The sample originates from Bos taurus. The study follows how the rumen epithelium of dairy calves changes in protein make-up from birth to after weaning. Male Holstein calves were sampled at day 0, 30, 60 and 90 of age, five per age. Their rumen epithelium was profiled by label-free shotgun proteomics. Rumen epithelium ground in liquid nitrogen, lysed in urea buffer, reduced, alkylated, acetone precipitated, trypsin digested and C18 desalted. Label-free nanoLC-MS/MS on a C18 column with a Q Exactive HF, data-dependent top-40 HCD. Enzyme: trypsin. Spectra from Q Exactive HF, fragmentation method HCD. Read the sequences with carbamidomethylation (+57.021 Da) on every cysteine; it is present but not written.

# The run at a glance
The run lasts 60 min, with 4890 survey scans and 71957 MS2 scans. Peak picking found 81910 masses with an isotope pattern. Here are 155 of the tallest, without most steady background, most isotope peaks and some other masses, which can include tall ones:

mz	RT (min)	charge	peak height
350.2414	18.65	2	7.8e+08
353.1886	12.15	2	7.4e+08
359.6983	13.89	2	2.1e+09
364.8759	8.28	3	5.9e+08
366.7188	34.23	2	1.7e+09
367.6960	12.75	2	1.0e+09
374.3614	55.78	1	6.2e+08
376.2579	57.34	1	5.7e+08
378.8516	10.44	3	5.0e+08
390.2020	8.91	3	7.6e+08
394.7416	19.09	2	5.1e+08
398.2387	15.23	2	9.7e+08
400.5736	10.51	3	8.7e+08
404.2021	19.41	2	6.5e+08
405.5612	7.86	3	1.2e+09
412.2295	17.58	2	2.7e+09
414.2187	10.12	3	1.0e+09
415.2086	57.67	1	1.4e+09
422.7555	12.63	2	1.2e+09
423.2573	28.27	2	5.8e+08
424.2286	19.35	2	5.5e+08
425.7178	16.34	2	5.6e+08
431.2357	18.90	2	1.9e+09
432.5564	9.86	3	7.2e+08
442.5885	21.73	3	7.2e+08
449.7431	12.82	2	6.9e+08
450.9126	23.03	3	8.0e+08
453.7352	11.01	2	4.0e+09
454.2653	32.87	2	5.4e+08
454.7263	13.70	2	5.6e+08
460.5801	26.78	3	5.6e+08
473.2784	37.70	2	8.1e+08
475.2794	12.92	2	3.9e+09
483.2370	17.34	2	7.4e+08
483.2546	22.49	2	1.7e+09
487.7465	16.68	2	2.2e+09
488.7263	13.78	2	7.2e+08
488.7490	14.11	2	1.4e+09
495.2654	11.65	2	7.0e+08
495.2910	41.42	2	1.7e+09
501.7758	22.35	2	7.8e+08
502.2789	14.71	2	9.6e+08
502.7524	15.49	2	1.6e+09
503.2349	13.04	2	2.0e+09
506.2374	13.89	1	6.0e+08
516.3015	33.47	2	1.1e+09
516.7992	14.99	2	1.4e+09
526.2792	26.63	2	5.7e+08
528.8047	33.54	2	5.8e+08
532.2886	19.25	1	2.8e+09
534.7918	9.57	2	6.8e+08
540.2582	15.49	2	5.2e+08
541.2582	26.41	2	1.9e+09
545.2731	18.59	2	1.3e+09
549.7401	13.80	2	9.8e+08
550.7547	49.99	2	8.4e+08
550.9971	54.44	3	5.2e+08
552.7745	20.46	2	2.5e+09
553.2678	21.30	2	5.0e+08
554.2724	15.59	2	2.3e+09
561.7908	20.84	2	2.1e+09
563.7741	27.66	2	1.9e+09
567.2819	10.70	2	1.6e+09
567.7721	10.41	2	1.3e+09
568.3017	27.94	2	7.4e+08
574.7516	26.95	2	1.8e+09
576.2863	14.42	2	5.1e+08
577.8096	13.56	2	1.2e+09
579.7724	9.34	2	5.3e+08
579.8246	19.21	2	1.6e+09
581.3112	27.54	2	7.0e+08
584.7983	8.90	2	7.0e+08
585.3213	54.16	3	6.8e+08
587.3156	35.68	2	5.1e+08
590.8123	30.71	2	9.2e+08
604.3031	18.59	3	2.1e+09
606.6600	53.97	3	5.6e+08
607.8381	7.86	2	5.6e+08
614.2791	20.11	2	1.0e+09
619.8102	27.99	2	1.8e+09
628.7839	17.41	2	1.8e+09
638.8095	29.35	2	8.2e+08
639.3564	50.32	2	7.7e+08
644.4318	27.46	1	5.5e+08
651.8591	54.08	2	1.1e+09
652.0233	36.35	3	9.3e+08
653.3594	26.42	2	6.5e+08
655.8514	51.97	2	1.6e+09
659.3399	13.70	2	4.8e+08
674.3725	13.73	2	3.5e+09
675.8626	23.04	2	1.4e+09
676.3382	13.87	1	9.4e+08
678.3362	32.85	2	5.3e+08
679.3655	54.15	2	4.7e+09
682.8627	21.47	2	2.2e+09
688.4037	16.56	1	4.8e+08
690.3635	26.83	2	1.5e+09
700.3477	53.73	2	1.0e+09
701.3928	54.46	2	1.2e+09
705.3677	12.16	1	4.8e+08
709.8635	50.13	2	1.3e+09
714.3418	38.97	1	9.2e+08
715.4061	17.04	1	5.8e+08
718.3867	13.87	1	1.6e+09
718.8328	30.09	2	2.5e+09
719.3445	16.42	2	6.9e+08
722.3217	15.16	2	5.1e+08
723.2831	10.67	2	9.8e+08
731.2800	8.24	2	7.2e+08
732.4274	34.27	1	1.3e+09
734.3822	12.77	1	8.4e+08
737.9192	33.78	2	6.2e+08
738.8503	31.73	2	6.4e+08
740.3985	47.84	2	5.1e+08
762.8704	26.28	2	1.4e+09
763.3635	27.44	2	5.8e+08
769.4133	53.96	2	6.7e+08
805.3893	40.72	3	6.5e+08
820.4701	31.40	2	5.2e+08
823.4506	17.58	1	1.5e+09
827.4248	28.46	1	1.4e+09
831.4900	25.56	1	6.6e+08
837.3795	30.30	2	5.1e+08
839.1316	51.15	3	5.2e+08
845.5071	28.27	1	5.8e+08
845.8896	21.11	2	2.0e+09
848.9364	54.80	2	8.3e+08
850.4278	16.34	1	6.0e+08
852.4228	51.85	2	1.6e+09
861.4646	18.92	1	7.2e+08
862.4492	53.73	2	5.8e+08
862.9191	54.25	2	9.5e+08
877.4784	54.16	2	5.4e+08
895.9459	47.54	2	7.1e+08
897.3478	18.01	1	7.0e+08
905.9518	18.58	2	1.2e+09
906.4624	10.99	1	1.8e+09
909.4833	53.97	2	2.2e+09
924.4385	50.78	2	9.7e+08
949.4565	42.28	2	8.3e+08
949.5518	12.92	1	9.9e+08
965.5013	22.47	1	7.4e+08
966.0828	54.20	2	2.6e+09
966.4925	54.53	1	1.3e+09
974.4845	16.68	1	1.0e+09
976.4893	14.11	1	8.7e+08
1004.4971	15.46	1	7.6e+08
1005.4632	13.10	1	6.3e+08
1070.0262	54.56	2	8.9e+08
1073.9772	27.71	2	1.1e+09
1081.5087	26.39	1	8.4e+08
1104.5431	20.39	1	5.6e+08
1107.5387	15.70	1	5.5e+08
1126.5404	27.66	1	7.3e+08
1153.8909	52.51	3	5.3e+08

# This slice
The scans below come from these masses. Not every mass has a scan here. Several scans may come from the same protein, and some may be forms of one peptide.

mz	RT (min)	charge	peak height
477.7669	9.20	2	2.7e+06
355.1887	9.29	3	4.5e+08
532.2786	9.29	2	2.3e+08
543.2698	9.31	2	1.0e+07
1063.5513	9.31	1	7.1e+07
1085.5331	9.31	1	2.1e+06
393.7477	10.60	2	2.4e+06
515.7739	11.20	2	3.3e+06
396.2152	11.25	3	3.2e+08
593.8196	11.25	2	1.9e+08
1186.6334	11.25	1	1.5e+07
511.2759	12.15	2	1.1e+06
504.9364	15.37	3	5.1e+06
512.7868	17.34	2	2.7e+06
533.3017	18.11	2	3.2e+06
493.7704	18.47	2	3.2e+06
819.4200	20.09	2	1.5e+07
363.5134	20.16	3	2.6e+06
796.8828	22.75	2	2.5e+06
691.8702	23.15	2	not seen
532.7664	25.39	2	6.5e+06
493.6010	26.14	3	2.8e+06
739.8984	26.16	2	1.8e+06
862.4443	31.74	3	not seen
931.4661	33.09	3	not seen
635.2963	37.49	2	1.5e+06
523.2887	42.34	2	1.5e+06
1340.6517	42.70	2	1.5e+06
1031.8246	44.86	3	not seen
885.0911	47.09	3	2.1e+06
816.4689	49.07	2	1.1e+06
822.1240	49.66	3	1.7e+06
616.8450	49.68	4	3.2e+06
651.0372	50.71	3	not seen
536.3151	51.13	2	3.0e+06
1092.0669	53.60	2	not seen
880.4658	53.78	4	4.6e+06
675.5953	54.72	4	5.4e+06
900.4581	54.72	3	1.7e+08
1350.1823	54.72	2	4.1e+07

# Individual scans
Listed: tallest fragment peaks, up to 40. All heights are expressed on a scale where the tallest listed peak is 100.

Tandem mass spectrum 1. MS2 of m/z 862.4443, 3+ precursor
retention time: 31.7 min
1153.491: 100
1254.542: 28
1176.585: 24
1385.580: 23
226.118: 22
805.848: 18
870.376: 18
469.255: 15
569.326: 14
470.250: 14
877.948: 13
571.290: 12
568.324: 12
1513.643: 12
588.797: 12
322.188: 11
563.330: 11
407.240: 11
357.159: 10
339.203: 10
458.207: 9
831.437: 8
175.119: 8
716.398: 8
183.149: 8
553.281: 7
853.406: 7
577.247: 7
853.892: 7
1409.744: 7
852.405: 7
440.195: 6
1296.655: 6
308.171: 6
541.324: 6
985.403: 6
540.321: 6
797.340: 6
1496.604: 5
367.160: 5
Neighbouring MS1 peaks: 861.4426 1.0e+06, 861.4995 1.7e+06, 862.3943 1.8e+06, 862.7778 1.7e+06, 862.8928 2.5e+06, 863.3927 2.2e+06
Shortlist:
1. HGLVPEPTPPGDVLPQVSSQHTHR 90%
From: Epidermal growth factor receptor kinase substrate 8-like protein 2 (EPS8L2, G5E5T1)
Assigned peaks: 175.119: y1 +R; 852.405: y7; 1176.585: y10 +PQV; 588.797: y10²⁺; 877.948: y16²⁺; 308.171: b3 +HGL; 407.240: b4 +V; 831.437: b8; 1296.655: b13; 1409.744: b14 +L; 853.406: y7 isotope
Probable co-eluting peptide: LPQMTPADSGEYVCR [z=2] - 339.203: b3; 571.290: b5; 870.376: y7; 985.403: y8; 1153.491: y10; 1254.542: y11; 1385.580: y12; 1513.643: y13

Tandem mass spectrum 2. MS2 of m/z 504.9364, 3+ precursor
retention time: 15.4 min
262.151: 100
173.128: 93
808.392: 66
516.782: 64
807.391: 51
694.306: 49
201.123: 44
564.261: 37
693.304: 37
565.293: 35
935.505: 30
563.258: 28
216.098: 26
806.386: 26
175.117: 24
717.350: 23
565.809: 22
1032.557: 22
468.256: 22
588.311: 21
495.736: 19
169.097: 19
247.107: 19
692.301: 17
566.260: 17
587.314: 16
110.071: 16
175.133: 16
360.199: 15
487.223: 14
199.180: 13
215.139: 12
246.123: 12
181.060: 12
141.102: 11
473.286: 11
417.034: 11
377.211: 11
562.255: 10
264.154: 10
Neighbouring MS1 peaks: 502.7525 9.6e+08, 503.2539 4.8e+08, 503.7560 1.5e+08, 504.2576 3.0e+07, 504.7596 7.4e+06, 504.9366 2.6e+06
Shortlist:
1. SQPAPPPLTHASGPR 90%
From: Epidermal growth factor receptor kinase substrate 8-like protein 2 (EPS8L2, G5E5T1)
Assigned peaks: 175.117: y1 +R; 935.505: y9; 468.256: y9²⁺; 1032.557: y10 +P; 516.782: y10²⁺; 216.098: b2 +SQ; 110.071: Imm-H

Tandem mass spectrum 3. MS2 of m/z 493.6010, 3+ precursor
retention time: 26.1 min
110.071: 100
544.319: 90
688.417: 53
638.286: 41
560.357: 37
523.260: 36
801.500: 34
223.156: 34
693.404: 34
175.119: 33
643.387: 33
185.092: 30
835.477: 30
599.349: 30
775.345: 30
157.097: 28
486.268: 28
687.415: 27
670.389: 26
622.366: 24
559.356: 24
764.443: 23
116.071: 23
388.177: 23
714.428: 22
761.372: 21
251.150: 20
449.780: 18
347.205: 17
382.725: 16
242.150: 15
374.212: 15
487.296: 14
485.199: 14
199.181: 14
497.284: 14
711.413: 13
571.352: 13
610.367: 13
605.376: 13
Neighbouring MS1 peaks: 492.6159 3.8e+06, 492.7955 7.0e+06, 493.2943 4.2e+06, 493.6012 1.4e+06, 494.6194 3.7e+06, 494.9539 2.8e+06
Shortlist:
1. HLAIGLVHN[Deamidated]GQYR 99%
From: C1q and TNF related 7 (C1QTNF7, E1B766)
Assigned peaks: 175.119: y1 +R; 523.260: y4 +GQY; 638.286: y5 +N[Deamidated]; 775.345: y6 +H; 388.177: y6²⁺; 251.150: b2 +HL; 605.376: b6; 223.156: a2; 242.150: AIG internal; 110.071: Imm-H

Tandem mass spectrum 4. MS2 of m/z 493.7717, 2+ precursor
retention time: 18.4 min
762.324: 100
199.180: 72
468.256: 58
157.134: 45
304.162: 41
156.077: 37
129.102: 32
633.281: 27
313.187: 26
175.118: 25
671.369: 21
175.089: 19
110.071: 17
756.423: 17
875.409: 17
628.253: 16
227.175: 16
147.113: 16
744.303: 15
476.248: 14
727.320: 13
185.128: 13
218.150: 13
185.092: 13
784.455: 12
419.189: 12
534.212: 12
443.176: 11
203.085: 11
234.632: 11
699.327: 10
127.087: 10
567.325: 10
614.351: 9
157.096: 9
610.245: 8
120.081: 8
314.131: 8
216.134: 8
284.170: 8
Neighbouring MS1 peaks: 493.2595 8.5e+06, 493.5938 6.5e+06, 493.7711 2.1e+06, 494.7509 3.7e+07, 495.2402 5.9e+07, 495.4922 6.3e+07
Shortlist:
1. AMLGPATTPK 90%
From: Chromosome 23 C6orf132 homolog (C23H6orf132, A0A3Q1LLX1)
Assigned peaks: 147.113: y1 +K; 614.351: y6; 671.369: y7 +G; 784.455: y8 +L; 203.085: b2 +AM; 129.102: y1-H2O; 175.089: a2

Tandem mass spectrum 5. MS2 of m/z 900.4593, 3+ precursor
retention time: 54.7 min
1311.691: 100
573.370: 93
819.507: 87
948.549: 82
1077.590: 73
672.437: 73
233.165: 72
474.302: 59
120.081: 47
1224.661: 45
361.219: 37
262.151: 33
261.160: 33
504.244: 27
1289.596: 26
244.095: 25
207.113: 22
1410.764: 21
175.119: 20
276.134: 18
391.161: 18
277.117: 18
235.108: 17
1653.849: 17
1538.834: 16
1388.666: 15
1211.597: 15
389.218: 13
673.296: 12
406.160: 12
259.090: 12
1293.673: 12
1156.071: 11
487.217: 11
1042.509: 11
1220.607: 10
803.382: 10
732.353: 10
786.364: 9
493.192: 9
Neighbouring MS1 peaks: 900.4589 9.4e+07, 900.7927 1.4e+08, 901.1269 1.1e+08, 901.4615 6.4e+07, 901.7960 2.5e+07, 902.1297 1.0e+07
Shortlist:
1. IFQDLDADKDGAVSFEEFVVLVSR 99%
From: Protein S100-A12 (S100A12, P79105)
Assigned peaks: 175.119: y1 +R; 262.151: y2 +S; 361.219: y3 +V; 474.302: y4 +L; 573.370: y5 +V; 672.437: y6 +V; 819.507: y7 +F; 948.549: y8 +E; 1077.590: y9 +E; 1224.661: y10 +F; 1311.691: y11 +S; 1410.764: y12 +V; 1538.834: y14 +GA; 1653.849: y15 +D; 1156.071: y21²⁺; 261.160: b2 +IF; 389.218: b3 +Q; 504.244: b4 +D; 732.353: b6 +LD; 803.382: b7 +A; 1289.596: b12; 1388.666: b13 +V; 1293.673: y11-H2O; 1211.597: y22-NH3²⁺; 487.217: b4-NH3; 786.364: b7-NH3; 233.165: a2; 207.113: SF-CO internal; 235.108: SF internal; 259.090: EE internal; 276.134: FQ internal; 277.117: FE internal; 391.161: FQD internal; 406.160: FEE internal; 493.192: SFEE internal; 120.081: Imm-F

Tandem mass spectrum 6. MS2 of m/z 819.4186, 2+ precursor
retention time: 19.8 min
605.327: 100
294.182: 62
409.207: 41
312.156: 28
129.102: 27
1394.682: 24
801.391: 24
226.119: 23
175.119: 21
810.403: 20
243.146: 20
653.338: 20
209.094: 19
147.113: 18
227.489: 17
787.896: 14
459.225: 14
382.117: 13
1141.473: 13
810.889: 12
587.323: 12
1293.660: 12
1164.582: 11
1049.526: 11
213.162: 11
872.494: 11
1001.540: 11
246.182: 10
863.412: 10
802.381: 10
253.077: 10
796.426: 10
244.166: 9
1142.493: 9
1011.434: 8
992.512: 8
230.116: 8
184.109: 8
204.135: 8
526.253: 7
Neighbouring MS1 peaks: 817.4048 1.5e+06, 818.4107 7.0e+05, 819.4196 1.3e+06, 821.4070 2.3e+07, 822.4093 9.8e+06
Shortlist:
1. NKTEYEEAQNAIVK picked at isotope +1 90%
From: DNA mismatch repair protein Msh2 (MSH2, Q3MHE4)
Assigned peaks: 147.113: y1 +K; 246.182: y2 +V; 872.494: y8; 1001.540: y9 +E; 1164.582: y10 +Y; 1394.682: y12 +TE; 243.146: b2 +NK; 129.102: y1-H2O; 226.119: b2-NH3; 810.403: precursor-NH3²⁺

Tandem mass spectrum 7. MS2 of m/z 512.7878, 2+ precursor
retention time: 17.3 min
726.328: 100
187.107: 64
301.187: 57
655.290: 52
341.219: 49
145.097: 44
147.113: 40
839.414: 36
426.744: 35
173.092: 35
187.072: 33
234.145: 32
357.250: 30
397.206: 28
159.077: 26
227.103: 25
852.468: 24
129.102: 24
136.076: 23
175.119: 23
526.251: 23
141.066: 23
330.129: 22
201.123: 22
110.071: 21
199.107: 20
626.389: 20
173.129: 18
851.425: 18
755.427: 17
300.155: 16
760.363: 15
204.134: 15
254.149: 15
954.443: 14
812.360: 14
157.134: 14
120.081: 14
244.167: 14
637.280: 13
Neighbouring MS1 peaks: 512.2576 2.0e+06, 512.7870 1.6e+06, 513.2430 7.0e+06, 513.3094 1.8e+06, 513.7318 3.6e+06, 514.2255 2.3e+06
Shortlist:
1. ATPELATPPK 99%
From: Chromosome 23 C6orf132 homolog (C23H6orf132, A0A3Q1LLX1)
Assigned peaks: 147.113: y1 +K; 244.167: y2 +P; 341.219: y3 +P; 626.389: y6 +LAT; 755.427: y7 +E; 852.468: y8 +P; 426.744: y8²⁺; 173.092: b2 +AT; 129.102: y1-H2O; 145.097: a2

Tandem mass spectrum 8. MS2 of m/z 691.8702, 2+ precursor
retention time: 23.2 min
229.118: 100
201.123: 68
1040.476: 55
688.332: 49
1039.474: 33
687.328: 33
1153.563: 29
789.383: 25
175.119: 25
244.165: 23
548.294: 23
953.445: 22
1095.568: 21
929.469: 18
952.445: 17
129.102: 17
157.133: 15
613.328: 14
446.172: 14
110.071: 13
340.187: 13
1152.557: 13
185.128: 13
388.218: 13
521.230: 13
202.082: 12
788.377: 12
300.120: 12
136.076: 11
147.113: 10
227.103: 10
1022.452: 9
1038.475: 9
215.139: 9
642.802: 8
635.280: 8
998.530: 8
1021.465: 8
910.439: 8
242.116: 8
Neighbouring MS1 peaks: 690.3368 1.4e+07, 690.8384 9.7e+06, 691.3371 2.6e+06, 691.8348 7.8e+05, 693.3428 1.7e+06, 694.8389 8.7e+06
Shortlist:
1. SSLPGSLQGPSQPK 90%
From: Chromosome 23 C6orf132 homolog (C23H6orf132, A0A3Q1LLX1)
Assigned peaks: 147.113: y1 +K; 244.165: y2 +P; 613.328: y6; 998.530: y10; 1095.568: y11 +P; 548.294: y11²⁺; 129.102: y1-H2O
Probable co-eluting peptide: VEISYTPSDGSPK [z=2] - 229.118: b2; 388.218: y4; 687.328: y7; 788.377: y8; 1038.475: y10

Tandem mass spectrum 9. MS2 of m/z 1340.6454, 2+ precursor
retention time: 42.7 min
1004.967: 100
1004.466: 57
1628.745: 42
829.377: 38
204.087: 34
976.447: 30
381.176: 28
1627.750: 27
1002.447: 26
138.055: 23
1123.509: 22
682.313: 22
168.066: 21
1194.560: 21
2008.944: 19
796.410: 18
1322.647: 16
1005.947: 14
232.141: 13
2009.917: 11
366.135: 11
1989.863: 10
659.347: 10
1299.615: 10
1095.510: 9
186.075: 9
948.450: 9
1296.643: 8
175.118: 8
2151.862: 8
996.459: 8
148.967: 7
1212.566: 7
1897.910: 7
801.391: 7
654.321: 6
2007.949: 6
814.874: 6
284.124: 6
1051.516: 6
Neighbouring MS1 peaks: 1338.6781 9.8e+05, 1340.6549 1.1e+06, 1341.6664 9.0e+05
Shortlist:
1. LLDSLEPPGEPGPSSSIPENDTVDGR picked at isotope +2 60%
From: Trafficking from ER to golgi regulator (TFG, A0A3Q1LKM6), if the peptide is right
Assigned peaks: 175.118: y1 +R; 232.141: y2 +G; 1002.447: y9; 1627.750: y16; 2007.949: y20; 1004.466: y20²⁺; 1051.516: b10; 1004.967: y20²⁺ isotope; 1628.745: y16 isotope; 2008.944: y20 isotope

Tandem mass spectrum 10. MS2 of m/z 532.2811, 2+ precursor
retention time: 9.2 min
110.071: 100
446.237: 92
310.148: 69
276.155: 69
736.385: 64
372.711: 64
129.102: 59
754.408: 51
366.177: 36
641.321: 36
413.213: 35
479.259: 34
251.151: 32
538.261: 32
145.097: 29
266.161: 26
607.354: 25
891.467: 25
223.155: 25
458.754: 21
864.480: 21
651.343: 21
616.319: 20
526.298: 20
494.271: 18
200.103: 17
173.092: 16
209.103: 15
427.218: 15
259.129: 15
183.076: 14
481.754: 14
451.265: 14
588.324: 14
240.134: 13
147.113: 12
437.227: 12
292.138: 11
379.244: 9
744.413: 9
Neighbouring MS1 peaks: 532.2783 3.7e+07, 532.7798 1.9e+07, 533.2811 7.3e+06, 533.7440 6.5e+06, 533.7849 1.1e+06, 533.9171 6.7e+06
Shortlist:
1. TAHIDIHKE 99%
From: Protein S100-A12 (S100A12, P79105)
Assigned peaks: 276.155: y2 +KE; 413.213: y3 +H; 526.298: y4 +I; 641.321: y5 +D; 754.408: y6 +I; 891.467: y7 +H; 446.237: y7²⁺; 481.754: y8²⁺ +A; 173.092: b2 +TA; 310.148: b3 +H; 538.261: b5 +ID; 651.343: b6 +I; 458.754: b8²⁺ +HK; 259.129: y2-NH3; 437.227: y7-H2O²⁺; 292.138: b3-H2O; 145.097: a2; 209.103: AH internal; 223.155: HI-CO internal; 251.151: HI internal; 266.161: HK internal; 366.177: HID internal; 379.244: IHK internal; 479.259: HIDI internal; 494.271: DIHK internal; 110.071: Imm-H

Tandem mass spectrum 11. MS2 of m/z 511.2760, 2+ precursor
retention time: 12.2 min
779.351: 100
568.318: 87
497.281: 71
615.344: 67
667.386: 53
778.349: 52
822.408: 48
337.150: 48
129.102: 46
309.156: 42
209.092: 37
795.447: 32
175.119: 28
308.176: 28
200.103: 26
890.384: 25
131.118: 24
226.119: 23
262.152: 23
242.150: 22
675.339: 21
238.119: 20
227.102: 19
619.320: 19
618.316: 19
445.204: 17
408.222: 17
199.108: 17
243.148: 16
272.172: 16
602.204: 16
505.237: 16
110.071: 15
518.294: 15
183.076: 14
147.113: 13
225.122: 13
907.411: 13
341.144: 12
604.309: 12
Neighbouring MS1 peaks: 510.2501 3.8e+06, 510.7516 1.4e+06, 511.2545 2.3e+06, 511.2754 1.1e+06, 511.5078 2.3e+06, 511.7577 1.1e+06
Shortlist:
1. EPGAVAPAGPR 99%
From: Chromosome 23 C6orf132 homolog (C23H6orf132, A0A3Q1LLX1)
Assigned peaks: 175.119: y1 +R; 272.172: y2 +P; 497.281: y5 +PAG; 568.318: y6 +A; 667.386: y7 +V; 795.447: y9 +GA; 227.102: b2 +EP; 209.092: b2-H2O; 337.150: b4-H2O; 604.309: b7-H2O; 675.339: b8-H2O; 199.108: a2; 226.119: PGA internal; 242.150: AVA internal

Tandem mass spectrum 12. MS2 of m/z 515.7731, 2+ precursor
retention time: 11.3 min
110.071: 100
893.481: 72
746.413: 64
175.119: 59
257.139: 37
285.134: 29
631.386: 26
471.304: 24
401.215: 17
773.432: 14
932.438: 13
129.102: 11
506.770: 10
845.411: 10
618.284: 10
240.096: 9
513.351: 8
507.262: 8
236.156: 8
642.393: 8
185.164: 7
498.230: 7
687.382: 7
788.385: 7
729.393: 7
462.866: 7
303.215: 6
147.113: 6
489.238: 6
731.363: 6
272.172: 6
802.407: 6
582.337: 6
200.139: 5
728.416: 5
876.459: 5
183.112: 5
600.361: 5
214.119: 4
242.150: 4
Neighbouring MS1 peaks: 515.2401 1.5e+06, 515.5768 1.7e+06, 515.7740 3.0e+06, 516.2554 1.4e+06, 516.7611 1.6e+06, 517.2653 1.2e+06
Shortlist:
1. HFDTLNKR 99%
From: Protein S100-A12 (S100A12, P79105)
Assigned peaks: 175.119: y1 +R; 303.215: y2 +K; 631.386: y5 +TLN; 746.413: y6 +D; 893.481: y7 +F; 285.134: b2 +HF; 729.393: y6-NH3; 876.459: y7-NH3; 257.139: a2; 506.770: precursor-H2O²⁺; 507.262: precursor-NH3²⁺; 110.071: Imm-H

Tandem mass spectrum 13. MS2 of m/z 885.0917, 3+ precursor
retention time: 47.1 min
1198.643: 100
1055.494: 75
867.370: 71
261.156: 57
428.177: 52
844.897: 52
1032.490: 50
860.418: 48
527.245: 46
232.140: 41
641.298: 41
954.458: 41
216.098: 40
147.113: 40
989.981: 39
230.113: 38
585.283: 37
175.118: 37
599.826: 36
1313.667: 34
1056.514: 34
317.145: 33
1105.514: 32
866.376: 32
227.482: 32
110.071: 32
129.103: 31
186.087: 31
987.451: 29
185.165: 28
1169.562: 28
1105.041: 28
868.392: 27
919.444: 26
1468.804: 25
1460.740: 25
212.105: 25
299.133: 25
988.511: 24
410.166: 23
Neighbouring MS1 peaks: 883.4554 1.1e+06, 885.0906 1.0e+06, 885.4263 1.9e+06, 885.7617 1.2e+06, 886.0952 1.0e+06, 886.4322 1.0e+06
Shortlist:
1. QSTQVMAASMSAFDPLKNQDEINK 99%
From: Trafficking from ER to golgi regulator (TFG, A0A3Q1LKM6)
Assigned peaks: 147.113: y1 +K; 261.156: y2 +N; 860.418: y7; 988.511: y8 +K; 1198.643: y10 +PL; 599.826: y10²⁺; 1313.667: y11 +D; 1460.740: y12 +F; 989.981: y18²⁺; 1055.494: y19²⁺ +M; 1105.041: y20²⁺ +V; 216.098: b2 +QS; 317.145: b3 +T; 954.458: b18²⁺; 129.103: y1-H2O; 299.133: b3-H2O; 428.177: b4-NH3; 527.245: b5-NH3; 212.105: TQ-H2O internal; 230.113: TQ internal

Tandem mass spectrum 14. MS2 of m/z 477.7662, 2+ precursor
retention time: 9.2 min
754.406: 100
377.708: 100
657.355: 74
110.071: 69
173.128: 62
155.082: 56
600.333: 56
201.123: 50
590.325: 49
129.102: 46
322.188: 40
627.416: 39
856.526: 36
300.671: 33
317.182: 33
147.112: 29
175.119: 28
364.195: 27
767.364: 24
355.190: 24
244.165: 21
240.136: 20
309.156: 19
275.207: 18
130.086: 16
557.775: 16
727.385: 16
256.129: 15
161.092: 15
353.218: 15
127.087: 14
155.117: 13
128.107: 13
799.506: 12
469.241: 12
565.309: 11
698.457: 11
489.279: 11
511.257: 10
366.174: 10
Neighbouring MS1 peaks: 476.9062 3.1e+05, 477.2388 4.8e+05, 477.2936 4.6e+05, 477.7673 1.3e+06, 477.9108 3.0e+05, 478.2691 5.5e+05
Shortlist:
1. VTPGPATSPK 99%
From: Chromosome 23 C6orf132 homolog (C23H6orf132, A0A3Q1LLX1)
Assigned peaks: 147.112: y1 +K; 244.165: y2 +P; 600.333: y6; 300.671: y6²⁺; 657.355: y7 +G; 754.406: y8 +P; 377.708: y8²⁺; 201.123: b2 +VT; 129.102: y1-H2O; 130.086: y1-NH3; 173.128: a2; 127.087: PG-CO internal; 155.082: PG internal; 256.129: TPG internal

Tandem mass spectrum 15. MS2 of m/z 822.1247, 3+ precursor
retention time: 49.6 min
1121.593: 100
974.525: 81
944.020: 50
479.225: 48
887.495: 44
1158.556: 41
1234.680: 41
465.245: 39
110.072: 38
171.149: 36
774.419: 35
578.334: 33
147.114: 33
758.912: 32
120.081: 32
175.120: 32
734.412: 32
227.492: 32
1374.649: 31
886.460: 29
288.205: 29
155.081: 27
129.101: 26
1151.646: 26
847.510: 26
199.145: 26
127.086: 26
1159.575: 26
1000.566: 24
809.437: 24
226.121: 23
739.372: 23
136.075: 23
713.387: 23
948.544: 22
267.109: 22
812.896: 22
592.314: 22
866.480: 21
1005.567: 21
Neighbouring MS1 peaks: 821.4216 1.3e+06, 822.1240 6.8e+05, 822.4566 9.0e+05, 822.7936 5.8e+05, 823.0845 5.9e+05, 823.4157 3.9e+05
Shortlist:
1. VVEHLGVLTGPQLFSLNKDELR 99%
From: Epidermal growth factor receptor kinase substrate 8-like protein 2 (EPS8L2, G5E5T1)
Assigned peaks: 175.120: y1 +R; 288.205: y2 +L; 774.419: y6; 887.495: y7 +L; 974.525: y8 +S; 1121.593: y9 +F; 1234.680: y10 +L; 758.912: y13²⁺ +GPQ; 809.437: y14²⁺ +T; 944.020: y17²⁺ +GVL; 1000.566: y18²⁺ +L; 199.145: b2 +VV; 465.245: b4 +EH; 578.334: b5 +L; 734.412: b7 +GV; 847.510: b8 +L; 948.544: b9 +T; 1005.567: b10 +G; 171.149: a2; 127.086: GP-CO internal; 155.081: GP internal; 226.121: PQ internal; 267.109: EH internal; 110.072: Imm-H; 120.081: Imm-F

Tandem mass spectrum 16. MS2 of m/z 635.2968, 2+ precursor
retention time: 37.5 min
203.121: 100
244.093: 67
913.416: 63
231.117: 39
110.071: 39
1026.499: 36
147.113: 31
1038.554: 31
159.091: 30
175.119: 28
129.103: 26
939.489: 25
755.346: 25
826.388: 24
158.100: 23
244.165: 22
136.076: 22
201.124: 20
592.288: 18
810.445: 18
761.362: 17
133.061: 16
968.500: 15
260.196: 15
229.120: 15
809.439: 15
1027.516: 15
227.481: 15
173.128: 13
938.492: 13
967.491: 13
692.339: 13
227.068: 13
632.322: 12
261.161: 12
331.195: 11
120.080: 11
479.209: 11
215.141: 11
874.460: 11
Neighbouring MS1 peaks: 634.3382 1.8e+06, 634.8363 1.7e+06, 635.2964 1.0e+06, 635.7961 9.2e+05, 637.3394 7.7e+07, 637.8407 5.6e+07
Shortlist:
1. DQLSAYLCGSR 99%
From: Chromosome 23 C6orf132 homolog (C23H6orf132, A0A3Q1LLX1)
Assigned peaks: 175.119: y1 +R; 479.209: y4 +CGS; 592.288: y5 +L; 755.346: y6 +Y; 826.388: y7 +A; 913.416: y8 +S; 1026.499: y9 +L; 244.093: b2 +DQ; 227.068: b2-NH3; 136.076: Imm-Y

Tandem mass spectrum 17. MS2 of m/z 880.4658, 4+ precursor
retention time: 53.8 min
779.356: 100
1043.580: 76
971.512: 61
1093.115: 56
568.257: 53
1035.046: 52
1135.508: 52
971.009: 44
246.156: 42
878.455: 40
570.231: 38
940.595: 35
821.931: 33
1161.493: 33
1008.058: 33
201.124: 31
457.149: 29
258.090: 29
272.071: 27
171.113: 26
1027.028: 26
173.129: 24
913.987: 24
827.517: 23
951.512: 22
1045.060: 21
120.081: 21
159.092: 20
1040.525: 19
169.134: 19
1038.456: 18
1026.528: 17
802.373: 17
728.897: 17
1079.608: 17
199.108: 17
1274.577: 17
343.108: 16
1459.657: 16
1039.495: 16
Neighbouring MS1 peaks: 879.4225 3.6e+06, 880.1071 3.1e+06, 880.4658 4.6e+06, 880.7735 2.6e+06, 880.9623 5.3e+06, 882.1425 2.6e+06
Shortlist:
1. VRPLLTFLPLDAQENHGLAVPTPCVPDSFADK picked at isotope +1 90%
From: Chromosome 23 C6orf132 homolog (C23H6orf132, A0A3Q1LLX1)
Assigned peaks: 779.356: y7; 1038.456: y9 +CV; 1135.508: y10 +P; 568.257: y10²⁺; 827.517: b7; 940.595: b8 +L; 951.512: b17²⁺; 1008.058: b18²⁺ +L; 1043.580: b19²⁺ +A; 1093.115: b20²⁺ +V; 120.081: b2-NH3²⁺; 913.987: b16-H2O²⁺; 171.113: GL internal; 199.108: PT internal; 258.090: PC internal

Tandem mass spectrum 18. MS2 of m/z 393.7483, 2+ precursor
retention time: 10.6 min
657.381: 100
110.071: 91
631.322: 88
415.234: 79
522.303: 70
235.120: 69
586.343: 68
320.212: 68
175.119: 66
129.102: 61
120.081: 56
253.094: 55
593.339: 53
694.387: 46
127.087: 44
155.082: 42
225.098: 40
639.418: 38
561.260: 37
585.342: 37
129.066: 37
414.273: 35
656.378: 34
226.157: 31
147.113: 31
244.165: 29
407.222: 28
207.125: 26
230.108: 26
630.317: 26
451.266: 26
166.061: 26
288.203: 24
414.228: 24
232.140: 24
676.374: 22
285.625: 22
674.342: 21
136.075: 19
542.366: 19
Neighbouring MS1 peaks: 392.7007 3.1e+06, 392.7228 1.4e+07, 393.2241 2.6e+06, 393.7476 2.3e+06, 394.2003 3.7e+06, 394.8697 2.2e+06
Shortlist:
1. FPKPVAK 90%
From: Chromosome 23 C6orf132 homolog (C23H6orf132, A0A3Q1LLX1)
Assigned peaks: 147.113: y1 +K; 414.273: y4 +PVA; 542.366: y5 +K; 639.418: y6 +P; 320.212: y6²⁺; 129.102: y1-H2O; 120.081: Imm-F
Probable co-eluting peptide: DHPHTAAYLR [z=3] - 175.119: y1; 253.094: b2; 288.203: y2; 451.266: y3; 522.303: y4; 593.339: y5; 694.387: y6

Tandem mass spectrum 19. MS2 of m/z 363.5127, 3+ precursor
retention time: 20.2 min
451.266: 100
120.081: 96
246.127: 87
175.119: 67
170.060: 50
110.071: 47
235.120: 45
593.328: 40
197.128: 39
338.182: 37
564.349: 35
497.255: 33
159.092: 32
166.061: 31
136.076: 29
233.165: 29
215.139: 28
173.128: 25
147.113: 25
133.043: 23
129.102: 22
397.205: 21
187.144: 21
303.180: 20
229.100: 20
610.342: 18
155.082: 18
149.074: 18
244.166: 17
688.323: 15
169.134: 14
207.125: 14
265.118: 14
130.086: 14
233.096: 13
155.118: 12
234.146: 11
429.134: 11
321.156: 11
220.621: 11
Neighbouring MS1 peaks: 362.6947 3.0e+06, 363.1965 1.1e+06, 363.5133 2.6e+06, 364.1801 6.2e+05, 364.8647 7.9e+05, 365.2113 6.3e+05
Shortlist:
1. WYELGHQR 99%
From: Aspartyl/asparaginyl beta-hydroxylase (ASPH, Q28056)
Assigned peaks: 175.119: y1 +R; 303.180: y2 +Q; 220.621: y3²⁺ +H; 497.255: y4 +G; 610.342: y5 +L; 110.071: Imm-H; 136.076: Imm-Y; 159.092: Imm-W

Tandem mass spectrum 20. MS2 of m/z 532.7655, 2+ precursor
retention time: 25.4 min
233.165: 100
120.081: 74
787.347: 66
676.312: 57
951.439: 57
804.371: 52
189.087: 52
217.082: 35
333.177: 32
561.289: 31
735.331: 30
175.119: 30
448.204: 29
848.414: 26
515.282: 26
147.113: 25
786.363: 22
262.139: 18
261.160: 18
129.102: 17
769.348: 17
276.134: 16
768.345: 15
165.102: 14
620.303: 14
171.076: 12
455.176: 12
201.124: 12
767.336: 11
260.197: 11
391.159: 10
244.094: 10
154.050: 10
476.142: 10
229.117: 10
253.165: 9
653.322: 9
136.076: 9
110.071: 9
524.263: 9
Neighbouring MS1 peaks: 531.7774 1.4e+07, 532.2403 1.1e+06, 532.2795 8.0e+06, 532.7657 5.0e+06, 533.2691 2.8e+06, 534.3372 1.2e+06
Shortlist:
1. IFQDLDADK 99%
From: Protein S100-A12 (S100A12, P79105)
Assigned peaks: 147.113: y1 +K; 262.139: y2 +D; 333.177: y3 +A; 448.204: y4 +D; 561.289: y5 +L; 676.312: y6 +D; 804.371: y7 +Q; 951.439: y8 +F; 261.160: b2 +IF; 129.102: y1-H2O; 787.347: y7-NH3; 786.363: b7-NH3; 233.165: a2; 201.124: DL-CO internal; 229.117: DL internal; 244.094: QD internal; 276.134: FQ internal; 391.159: FQD internal; 120.081: Imm-F

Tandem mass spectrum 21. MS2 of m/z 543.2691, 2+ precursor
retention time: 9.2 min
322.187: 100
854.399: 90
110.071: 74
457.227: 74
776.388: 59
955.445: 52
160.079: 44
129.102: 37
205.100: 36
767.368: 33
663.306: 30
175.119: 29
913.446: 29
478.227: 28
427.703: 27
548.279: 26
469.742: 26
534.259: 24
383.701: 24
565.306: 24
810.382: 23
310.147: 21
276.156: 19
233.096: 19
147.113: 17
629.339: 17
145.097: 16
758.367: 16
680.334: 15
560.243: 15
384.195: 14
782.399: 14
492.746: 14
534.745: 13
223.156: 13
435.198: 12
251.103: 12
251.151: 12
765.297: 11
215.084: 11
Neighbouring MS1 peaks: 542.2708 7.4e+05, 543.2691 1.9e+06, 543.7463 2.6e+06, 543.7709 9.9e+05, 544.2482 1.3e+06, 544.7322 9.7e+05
Against scan 10, this peptide measures about 21.98 Da heavier. The peaks in common include that scan's b3 and y2. Shifted by that mass, divided by the ion's charge: that scan's b5 to 560.243, b8²⁺ to 469.742, y5 to 663.306, y6 to 776.388, y7 to 913.446.
Shortlist:
1. TAHIDIHKE with a sodium ion in place of a proton (+21.982 Da); the site is not settled 90%
From: Protein S100-A12 (S100A12, P79105)
Assigned peaks: 276.156: y2 +KE; 663.306: y5 +D[Cation:Na]IH; 776.388: y6 +I; 913.446: y7 +H; 457.227: y7²⁺; 492.746: y8²⁺ +A; 310.147: b3 +TAH; 560.243: b5 +ID[Cation:Na]; 810.382: b7 +IH; 469.742: b8²⁺ +K; 145.097: a2; 534.259: precursor-H2O²⁺; 322.187: AHI internal; 110.071: Imm-H

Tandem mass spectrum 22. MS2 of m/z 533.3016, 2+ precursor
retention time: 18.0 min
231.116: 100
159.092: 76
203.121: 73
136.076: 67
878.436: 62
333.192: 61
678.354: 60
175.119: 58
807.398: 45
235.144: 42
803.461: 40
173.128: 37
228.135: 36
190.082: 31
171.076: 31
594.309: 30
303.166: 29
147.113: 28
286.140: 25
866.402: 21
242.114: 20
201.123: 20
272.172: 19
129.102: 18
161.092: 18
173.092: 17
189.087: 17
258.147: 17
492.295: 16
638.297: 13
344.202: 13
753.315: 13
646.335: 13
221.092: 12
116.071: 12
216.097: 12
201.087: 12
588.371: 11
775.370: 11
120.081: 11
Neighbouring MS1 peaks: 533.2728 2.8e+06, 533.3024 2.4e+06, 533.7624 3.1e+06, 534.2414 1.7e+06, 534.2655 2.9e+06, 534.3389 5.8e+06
Shortlist:
1. VYSQLTVQK 90%
From: Epidermal growth factor receptor kinase substrate 8-like protein 2 (EPS8L2, G5E5T1)
Assigned peaks: 147.113: y1 +K; 588.371: y5; 803.461: y7 +SQ; 129.102: y1-H2O; 258.147: y2-NH3; 235.144: a2; 136.076: Imm-Y
Probable co-eluting peptide: STAEGEAFVR [z=2] - 175.119: y1; 189.087: b2; 492.295: y4; 678.354: y6; 807.398: y7; 878.436: y8

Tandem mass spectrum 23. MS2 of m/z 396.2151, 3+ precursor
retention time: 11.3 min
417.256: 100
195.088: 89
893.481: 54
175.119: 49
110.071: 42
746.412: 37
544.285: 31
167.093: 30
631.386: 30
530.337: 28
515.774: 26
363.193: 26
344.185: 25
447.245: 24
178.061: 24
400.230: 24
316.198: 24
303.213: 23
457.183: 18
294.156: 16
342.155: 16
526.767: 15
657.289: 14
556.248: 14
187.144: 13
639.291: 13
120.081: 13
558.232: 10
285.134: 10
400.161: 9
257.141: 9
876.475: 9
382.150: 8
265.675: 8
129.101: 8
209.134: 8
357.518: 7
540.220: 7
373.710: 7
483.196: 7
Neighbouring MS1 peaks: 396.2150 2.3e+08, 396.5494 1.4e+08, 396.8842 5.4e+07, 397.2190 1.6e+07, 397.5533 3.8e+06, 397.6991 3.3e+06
Compared with scan 12, the neutral mass is about 156.09 Da heavier. Shared peaks include scan 12's y1, y2, y5, y6 and y7.
Shortlist:
1. VGHFDTLNKR 99%
From: Protein S100-A12 (S100A12, P79105)
Assigned peaks: 175.119: y1 +R; 303.213: y2 +K; 417.256: y3 +N; 209.134: y3²⁺; 530.337: y4 +L; 265.675: y4²⁺; 631.386: y5 +T; 316.198: y5²⁺; 746.412: y6 +D; 373.710: y6²⁺; 893.481: y7 +F; 447.245: y7²⁺; 515.774: y8²⁺ +H; 344.185: y8³⁺; 544.285: y9²⁺ +G; 363.193: y9³⁺; 294.156: b3 +VGH; 556.248: b5 +FD; 657.289: b6 +T; 400.230: y3-NH3; 639.291: b6-H2O; 129.101: a2; 167.093: GH-CO internal; 195.088: GH internal; 257.141: HF-CO internal; 285.134: HF internal; 342.155: GHF internal; 400.161: HFD internal; 457.183: GHFD internal; 110.071: Imm-H; 120.081: Imm-F

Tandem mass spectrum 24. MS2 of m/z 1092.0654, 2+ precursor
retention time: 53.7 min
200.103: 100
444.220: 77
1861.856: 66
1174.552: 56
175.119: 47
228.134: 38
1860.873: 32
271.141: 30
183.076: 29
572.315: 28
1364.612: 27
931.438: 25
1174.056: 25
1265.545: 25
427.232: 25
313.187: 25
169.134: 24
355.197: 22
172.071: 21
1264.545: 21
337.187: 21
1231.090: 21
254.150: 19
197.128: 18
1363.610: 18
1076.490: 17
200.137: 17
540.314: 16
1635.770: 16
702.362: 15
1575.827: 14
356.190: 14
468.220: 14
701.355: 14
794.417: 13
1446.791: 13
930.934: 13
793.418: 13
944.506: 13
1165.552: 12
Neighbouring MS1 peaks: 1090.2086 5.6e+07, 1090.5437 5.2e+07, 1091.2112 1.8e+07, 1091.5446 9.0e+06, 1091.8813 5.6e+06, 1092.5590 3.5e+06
Shortlist:
1. LEDHLEGIINIFHQYSVR 60%
From: Protein S100-A12 (S100A12, P79105), if the peptide is right
Assigned peaks: 175.119: y1 +R; 1446.791: y12; 1575.827: y13 +E

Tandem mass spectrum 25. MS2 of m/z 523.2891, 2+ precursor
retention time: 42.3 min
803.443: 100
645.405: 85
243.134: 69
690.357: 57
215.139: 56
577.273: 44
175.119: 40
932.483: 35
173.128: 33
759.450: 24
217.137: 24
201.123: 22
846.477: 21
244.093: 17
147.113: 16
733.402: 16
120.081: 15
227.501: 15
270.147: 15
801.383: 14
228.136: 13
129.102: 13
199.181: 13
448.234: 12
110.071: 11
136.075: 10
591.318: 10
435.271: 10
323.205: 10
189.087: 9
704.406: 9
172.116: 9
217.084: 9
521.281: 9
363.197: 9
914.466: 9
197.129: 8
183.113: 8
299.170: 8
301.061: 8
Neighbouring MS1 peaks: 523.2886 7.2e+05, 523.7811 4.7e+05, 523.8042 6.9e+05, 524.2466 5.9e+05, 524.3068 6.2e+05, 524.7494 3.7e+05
Shortlist:
1. IELLECIR 99%
From: Branched-chain-amino-acid aminotransferase, mitochondrial (BCAT2, Q5EA40)
Assigned peaks: 175.119: y1 +R; 448.234: y3 +CI; 577.273: y4 +E; 690.357: y5 +L; 803.443: y6 +L; 932.483: y7 +E; 243.134: b2 +IE; 914.466: y7-H2O; 215.139: a2

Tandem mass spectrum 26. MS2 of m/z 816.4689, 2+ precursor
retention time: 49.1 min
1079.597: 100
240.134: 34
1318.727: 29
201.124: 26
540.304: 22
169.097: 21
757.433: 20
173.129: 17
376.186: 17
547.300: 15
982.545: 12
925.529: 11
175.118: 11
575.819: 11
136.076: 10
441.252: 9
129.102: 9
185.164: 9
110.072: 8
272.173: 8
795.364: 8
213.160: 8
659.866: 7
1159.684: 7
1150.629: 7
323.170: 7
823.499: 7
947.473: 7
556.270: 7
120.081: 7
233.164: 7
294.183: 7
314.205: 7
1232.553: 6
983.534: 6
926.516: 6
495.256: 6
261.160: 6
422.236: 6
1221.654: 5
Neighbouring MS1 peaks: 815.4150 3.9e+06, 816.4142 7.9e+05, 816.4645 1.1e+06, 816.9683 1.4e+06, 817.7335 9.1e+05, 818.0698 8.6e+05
Shortlist:
1. SILPAAPGPAPIPFQR 99%
From: Epidermal growth factor receptor kinase substrate 8-like protein 2 (EPS8L2, G5E5T1)
Assigned peaks: 175.118: y1 +R; 547.300: y4 +PFQ; 757.433: y6 +PI; 925.529: y8 +PA; 982.545: y9 +G; 1079.597: y10 +P; 540.304: y10²⁺; 1150.629: y11 +A; 575.819: y11²⁺; 1221.654: y12 +A; 1318.727: y13 +P; 659.866: y13²⁺; 201.124: b2 +SI; 314.205: b3 +L; 173.129: a2; 169.097: PA internal; 240.134: PAA internal; 323.170: APGP internal; 120.081: Imm-F

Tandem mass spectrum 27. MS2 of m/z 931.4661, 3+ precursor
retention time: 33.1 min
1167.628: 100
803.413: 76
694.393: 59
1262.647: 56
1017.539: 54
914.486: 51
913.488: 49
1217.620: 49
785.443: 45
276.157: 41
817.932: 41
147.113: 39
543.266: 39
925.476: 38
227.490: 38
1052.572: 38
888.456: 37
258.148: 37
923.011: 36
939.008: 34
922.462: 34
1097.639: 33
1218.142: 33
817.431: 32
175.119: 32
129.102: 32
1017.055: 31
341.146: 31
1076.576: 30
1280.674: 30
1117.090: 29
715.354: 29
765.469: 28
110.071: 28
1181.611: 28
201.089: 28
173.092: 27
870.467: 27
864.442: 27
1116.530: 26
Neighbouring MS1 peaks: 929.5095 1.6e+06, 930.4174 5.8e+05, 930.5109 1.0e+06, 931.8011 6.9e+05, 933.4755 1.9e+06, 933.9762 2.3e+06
Shortlist:
1. EASAAEEAGVHVAVVVRPGNAGLTDDEK picked at isotope +1 90%
From: Enolase-phosphatase E1 (ENOPH1, Q0VD27)
Assigned peaks: 147.113: y1 +K; 276.157: y2 +E; 1116.530: y11; 870.467: y17²⁺; 939.008: y18²⁺ +H; 1017.055: y20²⁺ +GV; 1052.572: y21²⁺ +A; 1117.090: y22²⁺ +E; 1181.611: y23²⁺ +E; 864.442: y26³⁺ +SAA; 201.089: b2 +EA; 129.102: y1-H2O; 258.148: y2-H2O; 341.146: b4-H2O; 173.092: a2; 925.476: precursor-NH3³⁺; 110.071: Imm-H

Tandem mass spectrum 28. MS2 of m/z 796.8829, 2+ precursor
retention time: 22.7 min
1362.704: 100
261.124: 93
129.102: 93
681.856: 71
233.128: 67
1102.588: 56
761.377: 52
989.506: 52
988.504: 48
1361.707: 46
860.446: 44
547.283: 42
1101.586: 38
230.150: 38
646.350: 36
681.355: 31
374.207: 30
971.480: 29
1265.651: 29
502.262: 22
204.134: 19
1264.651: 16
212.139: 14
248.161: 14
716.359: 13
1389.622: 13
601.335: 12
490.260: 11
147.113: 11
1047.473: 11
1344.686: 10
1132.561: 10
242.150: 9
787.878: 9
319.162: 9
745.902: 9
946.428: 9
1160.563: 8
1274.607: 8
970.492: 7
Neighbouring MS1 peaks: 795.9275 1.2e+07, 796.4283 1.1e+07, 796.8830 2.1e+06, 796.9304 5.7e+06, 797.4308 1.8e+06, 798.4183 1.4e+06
Shortlist:
1. RDEIATMETINN[Deamidated]GK 80%
From: 4-trimethylaminobutyraldehyde dehydrogenase (ALDH9A1, Q2KJH9), if the peptide is right
Assigned peaks: 147.113: y1 +K; 204.134: y2 +G; 319.162: y3 +N[Deamidated]; 946.428: b8; 1047.473: b9 +T; 1160.563: b10 +I; 1274.607: b11 +N; 1389.622: b12 +N[Deamidated]; 129.102: y1-H2O; 1132.561: a10; 787.878: precursor-H2O²⁺

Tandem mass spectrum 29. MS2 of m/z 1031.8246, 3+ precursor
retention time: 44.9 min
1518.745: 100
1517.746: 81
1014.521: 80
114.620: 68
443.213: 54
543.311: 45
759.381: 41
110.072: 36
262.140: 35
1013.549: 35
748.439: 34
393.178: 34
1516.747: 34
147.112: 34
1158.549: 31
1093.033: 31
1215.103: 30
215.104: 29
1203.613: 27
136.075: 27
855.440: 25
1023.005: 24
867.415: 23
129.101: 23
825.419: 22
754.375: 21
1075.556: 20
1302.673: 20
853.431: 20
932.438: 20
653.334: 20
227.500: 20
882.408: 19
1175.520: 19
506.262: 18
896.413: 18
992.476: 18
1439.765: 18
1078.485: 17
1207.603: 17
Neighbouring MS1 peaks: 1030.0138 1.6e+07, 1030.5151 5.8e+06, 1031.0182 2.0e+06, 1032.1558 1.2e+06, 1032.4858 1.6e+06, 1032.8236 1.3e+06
Shortlist:
1. YSNSNVIMHETSQYHVQHLATFIMDK 99%
From: Epidermal growth factor receptor kinase substrate 8-like protein 2 (EPS8L2, G5E5T1)
Assigned peaks: 147.112: y1 +K; 262.140: y2 +D; 393.178: y3 +M; 506.262: y4 +I; 653.334: y5 +F; 754.375: y6 +T; 825.419: y7 +A; 1075.556: y9 +HL; 1203.613: y10 +Q; 1302.673: y11 +V; 1439.765: y12 +H; 1093.033: y18²⁺; 1158.549: y19²⁺ +M; 1215.103: y20²⁺ +I; 1175.520: b10; 1078.485: b18²⁺; 129.101: y1-H2O; 110.072: Imm-H; 136.075: Imm-Y

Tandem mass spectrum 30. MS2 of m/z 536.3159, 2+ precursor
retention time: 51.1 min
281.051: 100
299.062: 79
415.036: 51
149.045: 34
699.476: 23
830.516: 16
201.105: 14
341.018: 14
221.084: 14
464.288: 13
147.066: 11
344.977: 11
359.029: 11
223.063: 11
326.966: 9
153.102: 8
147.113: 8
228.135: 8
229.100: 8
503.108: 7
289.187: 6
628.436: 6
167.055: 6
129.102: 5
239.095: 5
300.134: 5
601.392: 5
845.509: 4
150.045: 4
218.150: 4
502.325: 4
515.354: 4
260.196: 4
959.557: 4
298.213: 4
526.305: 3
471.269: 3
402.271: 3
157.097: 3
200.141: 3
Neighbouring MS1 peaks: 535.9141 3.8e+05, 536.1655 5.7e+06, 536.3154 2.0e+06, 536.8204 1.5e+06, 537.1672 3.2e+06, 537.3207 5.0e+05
Shortlist:
1. GSPMALLLAAK 99%
From: Chromosome 23 C6orf132 homolog (C23H6orf132, A0A3Q1LLX1)
Assigned peaks: 147.113: y1 +K; 218.150: y2 +A; 289.187: y3 +A; 402.271: y4 +L; 515.354: y5 +L; 628.436: y6 +L; 699.476: y7 +A; 830.516: y8 +M; 464.288: y9²⁺ +P; 129.102: y1-H2O; 200.141: y2-H2O

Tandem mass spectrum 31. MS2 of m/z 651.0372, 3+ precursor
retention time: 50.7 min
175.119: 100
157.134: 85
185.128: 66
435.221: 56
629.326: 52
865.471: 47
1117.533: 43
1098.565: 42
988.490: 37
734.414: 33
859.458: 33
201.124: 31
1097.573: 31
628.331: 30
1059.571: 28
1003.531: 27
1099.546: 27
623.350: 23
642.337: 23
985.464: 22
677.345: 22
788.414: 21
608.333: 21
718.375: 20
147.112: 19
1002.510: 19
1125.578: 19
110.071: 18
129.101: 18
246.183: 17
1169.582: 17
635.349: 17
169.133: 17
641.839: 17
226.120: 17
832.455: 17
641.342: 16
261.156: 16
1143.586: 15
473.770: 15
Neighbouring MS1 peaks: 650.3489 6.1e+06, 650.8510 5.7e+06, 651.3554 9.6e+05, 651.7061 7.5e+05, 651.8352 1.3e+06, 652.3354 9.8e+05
Compared with scan 15, the neutral mass is about 513.26 Da lighter. Recurring here: that scan's b7. Moved by the same mass: that scan's y6 to 261.156 (y2 here), y9 to 608.333 (y5 here).
Shortlist:
1. VVEHLGVLTGPQLFSLNK 90%
From: Epidermal growth factor receptor kinase substrate 8-like protein 2 (EPS8L2, G5E5T1)
Assigned peaks: 147.112: y1 +K; 261.156: y2 +N; 608.333: y5 +FSL; 473.770: y8²⁺ +PQL; 635.349: b6; 734.414: b7 +V; 129.101: y1-H2O; 832.455: y7-NH3; 110.071: Imm-H

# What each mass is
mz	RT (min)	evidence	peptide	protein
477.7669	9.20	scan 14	VTPGPATSPK	C23H6orf132
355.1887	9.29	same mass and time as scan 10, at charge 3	TAHIDIHKE	S100A12
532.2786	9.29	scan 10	TAHIDIHKE	S100A12
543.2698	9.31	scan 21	TAHIDIHKE with a sodium ion in place of a proton (+21.982 Da); the site is not settled	S100A12
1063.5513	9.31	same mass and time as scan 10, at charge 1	TAHIDIHKE	S100A12
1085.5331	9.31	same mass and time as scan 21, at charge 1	TAHIDIHKE + a sodium ion in place of a proton (+21.982 Da) (site open)	S100A12
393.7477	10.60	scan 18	FPKPVAK	C23H6orf132
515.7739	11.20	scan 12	HFDTLNKR	S100A12
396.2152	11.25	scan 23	VGHFDTLNKR	S100A12
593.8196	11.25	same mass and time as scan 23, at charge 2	VGHFDTLNKR	S100A12
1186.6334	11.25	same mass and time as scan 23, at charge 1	VGHFDTLNKR	S100A12
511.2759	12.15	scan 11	EPGAVAPAGPR	C23H6orf132
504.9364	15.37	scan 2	SQPAPPPLTHASGPR	EPS8L2
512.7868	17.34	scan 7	ATPELATPPK	C23H6orf132
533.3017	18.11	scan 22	VYSQLTVQK	EPS8L2
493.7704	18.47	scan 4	AMLGPATTPK	C23H6orf132
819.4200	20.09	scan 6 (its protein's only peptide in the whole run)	NKTEYEEAQNAIVK picked at isotope +1	MSH2 (rests on one peptide)
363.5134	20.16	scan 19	WYELGHQR	ASPH
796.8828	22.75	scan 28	RDEIATMETINN[Deamidated]GK (uncertain)	ALDH9A1, if the peptide is right
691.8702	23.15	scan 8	SSLPGSLQGPSQPK	C23H6orf132
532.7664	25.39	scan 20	IFQDLDADK	S100A12
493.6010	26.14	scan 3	HLAIGLVHN[Deamidated]GQYR	C1QTNF7
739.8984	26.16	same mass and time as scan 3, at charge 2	HLAIGLVHN[Deamidated]GQYR	C1QTNF7
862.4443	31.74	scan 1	HGLVPEPTPPGDVLPQVSSQHTHR	EPS8L2
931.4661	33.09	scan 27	EASAAEEAGVHVAVVVRPGNAGLTDDEK picked at isotope +1	ENOPH1
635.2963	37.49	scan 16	DQLSAYLCGSR	C23H6orf132
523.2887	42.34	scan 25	IELLECIR	BCAT2
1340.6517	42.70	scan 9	LLDSLEPPGEPGPSSSIPENDTVDGR picked at isotope +2 (uncertain)	TFG, if the peptide is right
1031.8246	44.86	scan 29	YSNSNVIMHETSQYHVQHLATFIMDK	EPS8L2
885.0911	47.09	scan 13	QSTQVMAASMSAFDPLKNQDEINK	TFG
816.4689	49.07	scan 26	SILPAAPGPAPIPFQR	EPS8L2
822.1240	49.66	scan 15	VVEHLGVLTGPQLFSLNKDELR	EPS8L2
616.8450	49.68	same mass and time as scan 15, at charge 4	VVEHLGVLTGPQLFSLNKDELR	EPS8L2
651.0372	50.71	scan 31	VVEHLGVLTGPQLFSLNK	EPS8L2
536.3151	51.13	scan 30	GSPMALLLAAK	C23H6orf132
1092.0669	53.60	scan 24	LEDHLEGIINIFHQYSVR (uncertain)	S100A12, if the peptide is right
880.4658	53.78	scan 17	VRPLLTFLPLDAQENHGLAVPTPCVPDSFADK picked at isotope +1	C23H6orf132
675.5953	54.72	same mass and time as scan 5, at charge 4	IFQDLDADKDGAVSFEEFVVLVSR	S100A12
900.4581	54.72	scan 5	IFQDLDADKDGAVSFEEFVVLVSR	S100A12
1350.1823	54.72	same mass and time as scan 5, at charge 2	IFQDLDADKDGAVSFEEFVVLVSR	S100A12

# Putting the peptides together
- Scans 1, 2, 15, 22, 26, 29 and 31: 7 peptides of Epidermal growth factor receptor kinase substrate 8-like protein 2 (EPS8L2, G5E5T1). These scans cover residues 177-202, 335-350, 600-623, 752-766, 781-802 and 812-820 of its 851 residues.
- Scans 4, 7, 8, 11, 14, 16, 17, 18 and 30: 9 peptides of Chromosome 23 C6orf132 homolog (C23H6orf132, A0A3Q1LLX1). These scans cover residues 75-106, 363-373, 470-480, 614-620, 639-648, 699-708, 759-768, 930-940 and 956-969 of its 1288 residues.
- Scans 5, 10, 12, 20, 21 and 23: 5 peptides of Protein S100-A12 (S100A12, P79105). These scans cover residues 22-31, 57-80 and 84-92 of its 92 residues. Scan 24 may belong here too.